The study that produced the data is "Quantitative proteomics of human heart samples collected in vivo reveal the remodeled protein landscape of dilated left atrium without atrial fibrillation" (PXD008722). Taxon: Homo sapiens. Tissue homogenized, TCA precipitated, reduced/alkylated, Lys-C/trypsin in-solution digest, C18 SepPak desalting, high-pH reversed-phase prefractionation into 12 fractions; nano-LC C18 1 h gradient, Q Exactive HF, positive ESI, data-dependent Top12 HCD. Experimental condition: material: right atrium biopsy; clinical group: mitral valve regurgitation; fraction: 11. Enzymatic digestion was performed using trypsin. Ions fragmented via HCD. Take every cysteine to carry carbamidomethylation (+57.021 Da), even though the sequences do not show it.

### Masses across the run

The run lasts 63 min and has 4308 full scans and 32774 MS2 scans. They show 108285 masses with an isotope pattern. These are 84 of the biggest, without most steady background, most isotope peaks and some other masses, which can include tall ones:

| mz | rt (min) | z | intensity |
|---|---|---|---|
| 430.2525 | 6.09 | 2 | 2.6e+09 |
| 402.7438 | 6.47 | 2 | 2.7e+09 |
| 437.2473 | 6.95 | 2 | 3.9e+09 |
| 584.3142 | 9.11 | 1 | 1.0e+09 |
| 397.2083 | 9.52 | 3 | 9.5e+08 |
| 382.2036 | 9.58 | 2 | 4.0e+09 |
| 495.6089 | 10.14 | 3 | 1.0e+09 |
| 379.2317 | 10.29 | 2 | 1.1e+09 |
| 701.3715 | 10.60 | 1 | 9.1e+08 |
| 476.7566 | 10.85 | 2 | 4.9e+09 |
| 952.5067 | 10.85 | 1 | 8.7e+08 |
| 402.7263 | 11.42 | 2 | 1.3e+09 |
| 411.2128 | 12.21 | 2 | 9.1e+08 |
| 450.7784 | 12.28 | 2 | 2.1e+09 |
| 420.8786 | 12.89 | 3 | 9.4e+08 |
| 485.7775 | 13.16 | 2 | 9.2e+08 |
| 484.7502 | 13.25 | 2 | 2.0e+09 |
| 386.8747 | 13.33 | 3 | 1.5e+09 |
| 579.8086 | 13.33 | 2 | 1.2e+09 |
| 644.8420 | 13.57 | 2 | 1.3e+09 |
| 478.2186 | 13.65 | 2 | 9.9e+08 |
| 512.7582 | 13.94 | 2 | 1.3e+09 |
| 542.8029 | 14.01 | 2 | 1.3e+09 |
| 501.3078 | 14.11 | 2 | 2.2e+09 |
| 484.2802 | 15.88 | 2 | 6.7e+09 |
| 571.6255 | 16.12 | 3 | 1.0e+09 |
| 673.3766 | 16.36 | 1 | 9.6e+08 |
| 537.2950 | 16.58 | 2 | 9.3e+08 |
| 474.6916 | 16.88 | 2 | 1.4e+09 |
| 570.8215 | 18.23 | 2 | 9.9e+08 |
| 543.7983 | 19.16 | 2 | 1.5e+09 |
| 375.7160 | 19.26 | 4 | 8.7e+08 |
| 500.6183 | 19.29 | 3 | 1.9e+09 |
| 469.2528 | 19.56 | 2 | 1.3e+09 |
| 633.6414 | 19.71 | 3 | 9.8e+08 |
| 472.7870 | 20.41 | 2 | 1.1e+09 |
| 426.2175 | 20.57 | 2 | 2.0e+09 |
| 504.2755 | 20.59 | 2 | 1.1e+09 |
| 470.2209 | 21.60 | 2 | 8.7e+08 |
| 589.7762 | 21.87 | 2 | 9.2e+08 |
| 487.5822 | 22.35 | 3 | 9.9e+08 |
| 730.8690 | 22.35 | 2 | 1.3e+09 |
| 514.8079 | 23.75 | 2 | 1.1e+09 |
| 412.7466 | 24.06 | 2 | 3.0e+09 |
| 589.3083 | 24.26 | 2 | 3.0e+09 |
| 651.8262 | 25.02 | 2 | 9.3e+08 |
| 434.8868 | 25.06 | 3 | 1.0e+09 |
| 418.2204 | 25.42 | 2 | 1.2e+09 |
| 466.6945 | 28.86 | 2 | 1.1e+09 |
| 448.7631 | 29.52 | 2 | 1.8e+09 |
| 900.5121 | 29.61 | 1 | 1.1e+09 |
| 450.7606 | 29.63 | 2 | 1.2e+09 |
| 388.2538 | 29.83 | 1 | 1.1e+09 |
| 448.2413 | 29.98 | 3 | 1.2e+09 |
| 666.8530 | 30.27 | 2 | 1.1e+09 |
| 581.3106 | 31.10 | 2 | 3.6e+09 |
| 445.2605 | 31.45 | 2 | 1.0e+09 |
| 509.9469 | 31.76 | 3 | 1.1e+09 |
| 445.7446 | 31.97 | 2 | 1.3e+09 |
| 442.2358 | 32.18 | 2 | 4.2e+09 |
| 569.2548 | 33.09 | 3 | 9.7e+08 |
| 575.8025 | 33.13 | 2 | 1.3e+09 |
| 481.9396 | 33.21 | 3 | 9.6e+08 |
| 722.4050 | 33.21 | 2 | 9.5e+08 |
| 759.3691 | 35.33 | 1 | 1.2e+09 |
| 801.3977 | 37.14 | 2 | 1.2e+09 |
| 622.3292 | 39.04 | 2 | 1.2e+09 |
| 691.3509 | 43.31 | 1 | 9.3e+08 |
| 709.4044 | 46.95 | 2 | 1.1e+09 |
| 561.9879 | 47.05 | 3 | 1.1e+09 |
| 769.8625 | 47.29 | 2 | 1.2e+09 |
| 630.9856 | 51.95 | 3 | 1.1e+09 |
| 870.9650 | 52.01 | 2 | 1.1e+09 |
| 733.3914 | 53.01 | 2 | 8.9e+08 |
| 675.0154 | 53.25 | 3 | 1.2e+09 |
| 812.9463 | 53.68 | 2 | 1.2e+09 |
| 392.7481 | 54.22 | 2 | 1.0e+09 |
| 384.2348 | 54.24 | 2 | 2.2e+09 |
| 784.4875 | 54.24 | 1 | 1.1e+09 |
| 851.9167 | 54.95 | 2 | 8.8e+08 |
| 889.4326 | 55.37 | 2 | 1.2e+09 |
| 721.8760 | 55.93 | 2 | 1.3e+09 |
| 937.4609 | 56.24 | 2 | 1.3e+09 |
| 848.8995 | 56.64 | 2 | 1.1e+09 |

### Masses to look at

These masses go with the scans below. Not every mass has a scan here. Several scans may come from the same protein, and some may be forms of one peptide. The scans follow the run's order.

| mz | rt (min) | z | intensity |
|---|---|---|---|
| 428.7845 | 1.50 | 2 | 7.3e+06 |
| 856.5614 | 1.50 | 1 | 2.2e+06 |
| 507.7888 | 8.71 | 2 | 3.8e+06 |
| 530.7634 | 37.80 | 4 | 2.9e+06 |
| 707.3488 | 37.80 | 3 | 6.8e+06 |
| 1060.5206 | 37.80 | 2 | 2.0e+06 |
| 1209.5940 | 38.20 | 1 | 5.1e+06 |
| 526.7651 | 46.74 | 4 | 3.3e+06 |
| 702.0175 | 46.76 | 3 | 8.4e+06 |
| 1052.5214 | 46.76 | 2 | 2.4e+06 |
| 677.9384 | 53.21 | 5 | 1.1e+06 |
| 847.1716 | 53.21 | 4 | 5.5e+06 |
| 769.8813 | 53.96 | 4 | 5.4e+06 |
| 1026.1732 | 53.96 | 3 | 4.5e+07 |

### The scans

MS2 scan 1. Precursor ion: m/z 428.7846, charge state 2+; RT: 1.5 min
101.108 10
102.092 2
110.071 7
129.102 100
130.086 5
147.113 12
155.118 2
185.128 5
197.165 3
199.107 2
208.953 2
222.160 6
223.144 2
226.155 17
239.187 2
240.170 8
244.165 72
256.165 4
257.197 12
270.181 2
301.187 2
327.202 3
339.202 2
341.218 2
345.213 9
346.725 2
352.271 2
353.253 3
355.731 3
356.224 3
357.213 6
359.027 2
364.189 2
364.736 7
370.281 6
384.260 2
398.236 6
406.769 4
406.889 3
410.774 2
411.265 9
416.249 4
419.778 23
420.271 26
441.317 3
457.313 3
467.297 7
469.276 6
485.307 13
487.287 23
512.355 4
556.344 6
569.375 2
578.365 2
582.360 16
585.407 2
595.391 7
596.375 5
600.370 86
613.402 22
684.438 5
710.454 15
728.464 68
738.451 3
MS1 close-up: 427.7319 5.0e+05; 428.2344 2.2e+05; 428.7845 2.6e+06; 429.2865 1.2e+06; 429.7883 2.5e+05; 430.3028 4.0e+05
Explained peaks: y1-18 at 129.102, y6 at 600.370, y2 at 244.165, y7 at 728.464, precursor-17^2 at 420.271, precursor-18^2 at 419.778, y5 at 487.287, b6 at 613.402, y2-18 at 226.155, y6-18 at 582.360, b7 at 710.454, y1 at 147.113, b2 at 257.197, a1 at 101.108, y3 at 345.213, b2-17 at 240.170, b6-18 at 595.391, y7^2 at 364.736, y4-18 at 398.236, int(LAAT) at 357.213, y5-18 at 469.276, b3 at 370.281, int(LA) at 185.128, b6-17 at 596.375, y1-17 at 130.086, b5 at 512.355, int(LAA) at 256.165, y4 at 416.249, y3-18 at 327.202, y7-17^2 at 356.224, b7^2 at 355.731, b4 at 441.317, b3-17 at 353.253, b3-18 at 352.271, int(KLAA) at 384.260, b7-18^2 at 346.725, b2-18 at 239.187, int(TP) at 199.107, a6 at 585.407
Ranking:
1. KKLAATPK	0.99
Protein: Histone H1.0 (H1-0, P07305)

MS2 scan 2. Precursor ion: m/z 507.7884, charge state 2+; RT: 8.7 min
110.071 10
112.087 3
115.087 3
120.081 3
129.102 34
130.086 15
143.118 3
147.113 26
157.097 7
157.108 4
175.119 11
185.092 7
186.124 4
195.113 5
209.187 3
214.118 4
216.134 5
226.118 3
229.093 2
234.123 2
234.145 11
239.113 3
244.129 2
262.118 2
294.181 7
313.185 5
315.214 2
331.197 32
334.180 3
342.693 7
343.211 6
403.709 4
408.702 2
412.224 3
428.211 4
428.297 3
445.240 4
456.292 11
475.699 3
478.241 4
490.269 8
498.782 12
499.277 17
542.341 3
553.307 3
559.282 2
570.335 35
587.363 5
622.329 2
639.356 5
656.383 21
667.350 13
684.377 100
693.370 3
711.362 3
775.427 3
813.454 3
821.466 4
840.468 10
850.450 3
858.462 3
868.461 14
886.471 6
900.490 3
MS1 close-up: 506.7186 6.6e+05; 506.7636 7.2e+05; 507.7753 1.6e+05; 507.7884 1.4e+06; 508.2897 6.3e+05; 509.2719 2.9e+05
Explained peaks: b6 at 684.377, b5 at 570.335, y1-18 at 129.102, y3 at 331.197, y1 at 147.113, a6 at 656.383, precursor-17^2 at 499.277, y1-17 at 130.086, b8 at 868.461, b6-17 at 667.350, precursor-18^2 at 498.782, b4 at 456.292, y2 at 234.145, a8 at 840.468, b6^2 at 342.693, int(PS-28) at 157.097, int(PS) at 185.092, b3 at 343.211, y3-18 at 313.185, y2-18 at 216.134, y4 at 445.240, y4-18^2 at 214.118, y4-17 at 428.211, b8-18 at 850.450, y8 at 858.462, b5-17 at 553.307, a4 at 428.297, R-17 immonium at 112.087, b6-17^2 at 334.180, a5 at 542.341, a3 at 315.214, y5 at 559.282, int(NN) at 229.093
Ranking:
1. RSVLNNPSK	0.99
Protein: Voltage-dependent L-type calcium channel subunit beta-1 (CACNB1, Q02641) (or a close relative)

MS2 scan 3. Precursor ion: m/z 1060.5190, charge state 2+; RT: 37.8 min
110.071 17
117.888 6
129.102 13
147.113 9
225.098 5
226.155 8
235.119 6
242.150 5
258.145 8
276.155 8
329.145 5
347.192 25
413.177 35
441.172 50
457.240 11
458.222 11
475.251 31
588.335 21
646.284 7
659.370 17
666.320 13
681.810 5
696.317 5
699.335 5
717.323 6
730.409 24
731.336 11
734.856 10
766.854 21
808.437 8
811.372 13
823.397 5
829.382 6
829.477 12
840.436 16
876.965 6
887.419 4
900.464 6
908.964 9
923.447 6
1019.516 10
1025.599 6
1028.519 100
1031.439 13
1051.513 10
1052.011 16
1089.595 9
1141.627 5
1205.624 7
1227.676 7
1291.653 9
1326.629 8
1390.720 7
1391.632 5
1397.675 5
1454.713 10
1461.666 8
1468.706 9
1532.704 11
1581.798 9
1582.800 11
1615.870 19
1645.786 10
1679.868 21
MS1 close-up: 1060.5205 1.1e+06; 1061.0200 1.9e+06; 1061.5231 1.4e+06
Explained peaks: precursor-64^2 at 1028.519, b4 at 441.172, a4 at 413.177, y4 at 475.251, y3 at 347.192, y7 at 730.409, y5 at 588.335, y15 at 1679.868, b14^2 at 766.854, y15-64 at 1615.870, y6 at 659.370, H immonium at 110.071, y15^2 at 840.436, precursor-17^2 at 1052.011, b9 at 1031.439, b6 at 666.320, b7-18 at 811.372, y1-18 at 129.102, y8 at 829.477, y4-18 at 457.240, b13^2 at 731.336, y14 at 1582.800, y4-17 at 458.222, b14 at 1532.704, precursor-18^2 at 1051.513, y13 at 1454.713, b15 at 1645.786, y1 at 147.113, y16^2 at 908.964, b15-64 at 1581.798, b14-64 at 1468.706, y10 at 1089.595, y12 at 1291.653, y2-18 at 258.145, y2 at 276.155, y15-64^2 at 808.437, int(PK) at 226.155, b12-64 at 1326.629, b13 at 1461.666, y13-64 at 1390.720, b11^2 at 646.284, y16-64^2 at 876.965, int(HP) at 235.119, y10-64 at 1025.599, b7 at 829.382, b13-64 at 1397.675, b15^2 at 823.397, int(IQ) at 242.150, int(QAE) at 329.145, b16^2 at 887.419
Ranking:
1. STDHPKYSDM(+15.99)IVAAIQAEK	0.99
Protein: Histone H1.0 (H1-0, P07305)

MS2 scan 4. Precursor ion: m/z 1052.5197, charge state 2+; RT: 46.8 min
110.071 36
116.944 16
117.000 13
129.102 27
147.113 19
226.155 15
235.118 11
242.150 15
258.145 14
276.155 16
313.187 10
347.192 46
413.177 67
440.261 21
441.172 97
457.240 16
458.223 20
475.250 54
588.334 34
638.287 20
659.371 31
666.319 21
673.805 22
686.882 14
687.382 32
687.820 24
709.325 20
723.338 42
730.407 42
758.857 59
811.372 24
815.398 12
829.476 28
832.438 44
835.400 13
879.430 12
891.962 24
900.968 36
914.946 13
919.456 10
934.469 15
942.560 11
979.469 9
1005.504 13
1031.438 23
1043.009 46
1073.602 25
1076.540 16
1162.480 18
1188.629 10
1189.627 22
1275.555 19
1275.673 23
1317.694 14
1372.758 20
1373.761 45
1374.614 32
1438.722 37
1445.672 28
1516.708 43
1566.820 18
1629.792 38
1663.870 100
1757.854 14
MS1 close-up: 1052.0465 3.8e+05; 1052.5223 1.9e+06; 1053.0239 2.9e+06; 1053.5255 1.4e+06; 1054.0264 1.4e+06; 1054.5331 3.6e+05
Against scan 3, the neutral mass is about 16.00 Da lighter. The peaks in common include that scan's y1, y2, y3, y4, y5, y6, y7 and y8. Moved by the same mass, divided by the ion's charge: scan 3's b11^2 to 638.287, b13 to 1445.672, b13^2 to 723.338, b14 to 1516.708, b14^2 to 758.857.
Explained peaks: y15 at 1663.870, b4 at 441.172, a4 at 413.177, b14^2 at 758.857, y4 at 475.250, y3 at 347.192, y15^2 at 832.438, b14 at 1516.708, b13^2 at 723.338, y7 at 730.407, b15 at 1629.792, y13 at 1438.722, H immonium at 110.071, y16^2 at 900.968, y5 at 588.334, y6 at 659.371, b13 at 1445.672, y8 at 829.476, y1-18 at 129.102, y10 at 1073.602, b12^2 at 687.820, b7-18 at 811.372, y16-18^2 at 891.962, b9 at 1031.438, b6 at 666.319, y4-17 at 458.223, b11^2 at 638.287, y1 at 147.113, b11 at 1275.555, y14 at 1566.820, b10 at 1162.480, y4-18 at 457.240, y2 at 276.155, int(PK) at 226.155, int(IQ) at 242.150, y2-18 at 258.145, b16 at 1757.854, b17^2 at 914.946, b16^2 at 879.430, b15^2 at 815.398, y9 at 942.560, int(HP) at 235.118, int(AIQ) at 313.187, y11 at 1188.629, b18^2 at 979.469
Ranking:
1. STDHPKYSDMIVAAIQAEK	0.99
Protein: Histone H1.0 (H1-0, P07305)

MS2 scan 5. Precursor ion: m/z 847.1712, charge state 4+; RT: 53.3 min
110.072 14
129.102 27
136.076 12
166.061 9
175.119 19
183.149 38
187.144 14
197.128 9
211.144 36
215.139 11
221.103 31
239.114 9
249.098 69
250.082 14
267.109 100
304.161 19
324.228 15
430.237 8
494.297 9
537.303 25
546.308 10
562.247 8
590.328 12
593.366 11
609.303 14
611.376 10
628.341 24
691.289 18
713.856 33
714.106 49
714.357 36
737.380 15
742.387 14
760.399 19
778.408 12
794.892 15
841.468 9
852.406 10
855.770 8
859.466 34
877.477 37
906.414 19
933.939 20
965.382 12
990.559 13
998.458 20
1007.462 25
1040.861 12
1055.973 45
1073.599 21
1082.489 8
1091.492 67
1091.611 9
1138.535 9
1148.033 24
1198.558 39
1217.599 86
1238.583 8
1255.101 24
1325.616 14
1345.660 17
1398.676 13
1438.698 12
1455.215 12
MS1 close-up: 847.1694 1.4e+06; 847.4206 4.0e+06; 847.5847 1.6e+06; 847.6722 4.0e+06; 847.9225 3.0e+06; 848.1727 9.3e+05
Explained peaks: b2 at 267.109, y10 at 1217.599, b2-18 at 249.098, y18^2 at 1091.492, y17^2 at 1055.973, y20^2 at 1198.558, int(PI-28) at 183.149, b8 at 877.477, int(PI) at 211.144, b8-18 at 859.466, y8 at 1007.462, b10-18^2 at 537.303, y21^2 at 1255.101, y19^2 at 1148.033, b10-18 at 1073.599, y15^2 at 933.939, y16^2 at 998.458, y2 at 304.161, b14^2 at 760.399, y1 at 175.119, y7 at 906.414, y5 at 691.289, y11 at 1345.660, y13^2 at 794.892, int(PIL) at 324.228, y12^2 at 737.380, int(IT-28) at 187.144, H immonium at 110.072, y10^2 at 609.303, y24^2 at 1398.676, b9 at 990.559, b7 at 778.408, Y immonium at 136.076, y25^2 at 1455.215, b5 at 590.328, int(IT) at 215.139, b10^2 at 546.308, int(PILSTV) at 611.376, y14^2 at 852.406, a2 at 239.114, b10 at 1091.611, int(IT-18) at 197.128, b8-18^2 at 430.237, y4 at 562.247, y18-18^2 at 1082.489
Ranking:
1. EHPILSTVITIADEYDDKQPLTSKEEEER	0.99
Protein: Sodium/calcium exchanger 1 (SLC8A1, P32418)

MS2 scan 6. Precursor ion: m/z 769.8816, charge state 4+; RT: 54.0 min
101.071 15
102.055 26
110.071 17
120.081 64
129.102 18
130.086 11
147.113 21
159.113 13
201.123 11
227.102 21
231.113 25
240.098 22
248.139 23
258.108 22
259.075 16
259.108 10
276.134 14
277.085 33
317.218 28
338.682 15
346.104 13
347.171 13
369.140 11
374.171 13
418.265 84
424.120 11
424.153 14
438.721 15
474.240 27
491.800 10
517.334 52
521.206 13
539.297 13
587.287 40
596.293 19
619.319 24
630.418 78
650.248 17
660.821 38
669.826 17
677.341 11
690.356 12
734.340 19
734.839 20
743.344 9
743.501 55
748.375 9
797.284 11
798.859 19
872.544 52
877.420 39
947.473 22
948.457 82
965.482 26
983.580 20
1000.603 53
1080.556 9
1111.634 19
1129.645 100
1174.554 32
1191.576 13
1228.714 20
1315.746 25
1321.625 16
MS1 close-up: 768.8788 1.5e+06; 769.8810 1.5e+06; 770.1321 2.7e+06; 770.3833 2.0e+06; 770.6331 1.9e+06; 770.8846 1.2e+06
Explained peaks: y10 at 1129.645, y4 at 418.265, b9-17 at 948.457, y6 at 630.418, F immonium at 120.081, y7 at 743.501, y9 at 1000.603, y8 at 872.544, y5 at 517.334, b11-18^2 at 587.287, b8-17 at 877.420, b12-18^2 at 660.821, int(M(+15.99)E) at 277.085, b11-17 at 1174.554, y3 at 317.218, b9-18^2 at 474.240, b9 at 965.482, E immonium at 102.055, y12 at 1315.746, int(PIHAEA) at 619.319, a2 at 248.139, int(EQ-18) at 240.098, int(EQ) at 258.108, b9-18 at 947.473, y1 at 147.113, int(PE) at 227.102, y11 at 1228.714, y9-17 at 983.580, b13-18^2 iso1 at 734.839, b11^2 at 596.293, y10-18 at 1111.634, b13-18^2 at 734.340, b14-18^2 at 798.859, y1-18 at 129.102, int(PEFM(+15.99)E) at 650.248, b12^2 at 669.826, H immonium at 110.071, int(M(+15.99)E-18) at 259.075, b12-17 at 1321.625, b6-18^2 at 338.682, a1 at 101.071, b8-18^2 at 438.721, b2 at 276.134, int(EFM(+15.99)) at 424.153, int(PEF) at 374.171, b3 at 347.171, b11 at 1191.576, y3^2 at 159.113, int(PEFM(+15.99)) at 521.206, b5-18 at 539.297, b6-17 at 677.341, y4-17^2 at 201.123, y1-17 at 130.086, int(M(+15.99)EM(+15.99)) at 424.120, int(PEFM(+15.99)EM(+15.99)) at 797.284, b2-17 at 259.108, y9-18^2 at 491.800, b13^2 at 743.344, b7-17 at 748.375
Ranking:
1. QFAPIHAEAPEFM(+15.99)EM(+15.99)SVEQEILVTGIK	0.99
Protein: ATP synthase F(1) complex subunit beta, mitochondrial (ATP5F1B, P06576)

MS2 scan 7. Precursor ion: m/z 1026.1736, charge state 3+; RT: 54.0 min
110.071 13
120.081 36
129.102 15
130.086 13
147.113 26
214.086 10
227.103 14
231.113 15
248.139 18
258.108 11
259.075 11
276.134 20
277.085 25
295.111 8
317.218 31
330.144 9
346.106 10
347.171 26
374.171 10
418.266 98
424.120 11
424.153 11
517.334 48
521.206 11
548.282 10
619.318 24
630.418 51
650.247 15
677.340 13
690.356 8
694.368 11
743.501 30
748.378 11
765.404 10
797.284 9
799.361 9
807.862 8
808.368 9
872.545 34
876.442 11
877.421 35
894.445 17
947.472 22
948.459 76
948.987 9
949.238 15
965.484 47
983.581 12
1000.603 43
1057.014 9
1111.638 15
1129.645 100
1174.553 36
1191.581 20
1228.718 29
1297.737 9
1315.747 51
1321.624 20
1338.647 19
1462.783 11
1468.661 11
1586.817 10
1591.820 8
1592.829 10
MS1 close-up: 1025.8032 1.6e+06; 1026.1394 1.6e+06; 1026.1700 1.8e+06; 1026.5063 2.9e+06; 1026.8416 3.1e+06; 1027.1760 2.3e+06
Same neutral mass as scan 6, at another charge and at about the same time. Recurring here: that scan's y5, y6, y7, y8, y9, y10, y11 and y12.
Explained peaks: y10 at 1129.645, y4 at 418.266, b9-17 at 948.459, y12 at 1315.747, y6 at 630.418, y5 at 517.334, b9 at 965.484, y9 at 1000.603, F immonium at 120.081, b11-17 at 1174.553, b8-17 at 877.421, y8 at 872.545, y3 at 317.218, y7 at 743.501, y11 at 1228.718, y1 at 147.113, b3 at 347.171, int(M(+15.99)E) at 277.085, int(PIHAEA) at 619.318, b9-18 at 947.472, b11 at 1191.581, b12-17 at 1321.624, b2 at 276.134, b12 at 1338.647, a2 at 248.139, b8 at 894.445, y1-18 at 129.102, y10-18 at 1111.638, int(PEFM(+15.99)E) at 650.247, int(PE) at 227.103, y1-17 at 130.086, H immonium at 110.071, b6-17 at 677.340, y9-17 at 983.581, b7-17 at 748.378, int(PEFM(+15.99)) at 521.206, b13-17 at 1468.661, int(M(+15.99)E-18) at 259.075, b8-18 at 876.442, int(M(+15.99)EM(+15.99)) at 424.120, int(EFM(+15.99)) at 424.153, int(EQ) at 258.108, y13 at 1462.783, b6 at 694.368, int(PEF) at 374.171, b7 at 765.404, y14 iso1 at 1592.829, int(PIHAE) at 548.282, y12-18 at 1297.737, b14-17^2 at 799.361, int(PEFM(+15.99)EM(+15.99)) at 797.284, b14^2 iso1 at 808.368, b3-17 at 330.144, int(FM(+15.99)) at 295.111, b14^2 at 807.862, y14 at 1591.820
Ranking:
1. QFAPIHAEAPEFM(+15.99)EM(+15.99)SVEQEILVTGIK	0.99
Protein: ATP synthase F(1) complex subunit beta, mitochondrial (ATP5F1B, P06576)

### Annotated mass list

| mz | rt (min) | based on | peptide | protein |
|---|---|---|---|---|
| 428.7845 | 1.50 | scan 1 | KKLAATPK | H1-0 |
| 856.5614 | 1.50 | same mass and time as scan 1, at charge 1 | KKLAATPK | H1-0 |
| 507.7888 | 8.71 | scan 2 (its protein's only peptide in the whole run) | RSVLNNPSK | CACNB1 (or a close relative) (rests on one peptide) |
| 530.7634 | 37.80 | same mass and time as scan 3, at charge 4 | STDHPKYSDM(+15.99)IVAAIQAEK | H1-0 |
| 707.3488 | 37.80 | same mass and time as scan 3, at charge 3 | STDHPKYSDM(+15.99)IVAAIQAEK | H1-0 |
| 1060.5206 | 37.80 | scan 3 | STDHPKYSDM(+15.99)IVAAIQAEK | H1-0 |
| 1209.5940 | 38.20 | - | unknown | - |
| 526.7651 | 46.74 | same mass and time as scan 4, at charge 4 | STDHPKYSDMIVAAIQAEK | H1-0 |
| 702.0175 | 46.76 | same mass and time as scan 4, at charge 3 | STDHPKYSDMIVAAIQAEK | H1-0 |
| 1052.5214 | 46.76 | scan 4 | STDHPKYSDMIVAAIQAEK | H1-0 |
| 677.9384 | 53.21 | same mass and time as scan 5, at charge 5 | EHPILSTVITIADEYDDKQPLTSKEEEER | SLC8A1 |
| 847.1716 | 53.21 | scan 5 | EHPILSTVITIADEYDDKQPLTSKEEEER | SLC8A1 |
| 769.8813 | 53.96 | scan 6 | QFAPIHAEAPEFM(+15.99)EM(+15.99)SVEQEILVTGIK | ATP5F1B |
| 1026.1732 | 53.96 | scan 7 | QFAPIHAEAPEFM(+15.99)EM(+15.99)SVEQEILVTGIK | ATP5F1B |

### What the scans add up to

- Scans 1, 3 and 4: 2 peptides of Histone H1.0 (H1-0, P07305). These scans cover residues 22-40 and 148-155 of its 194 residues.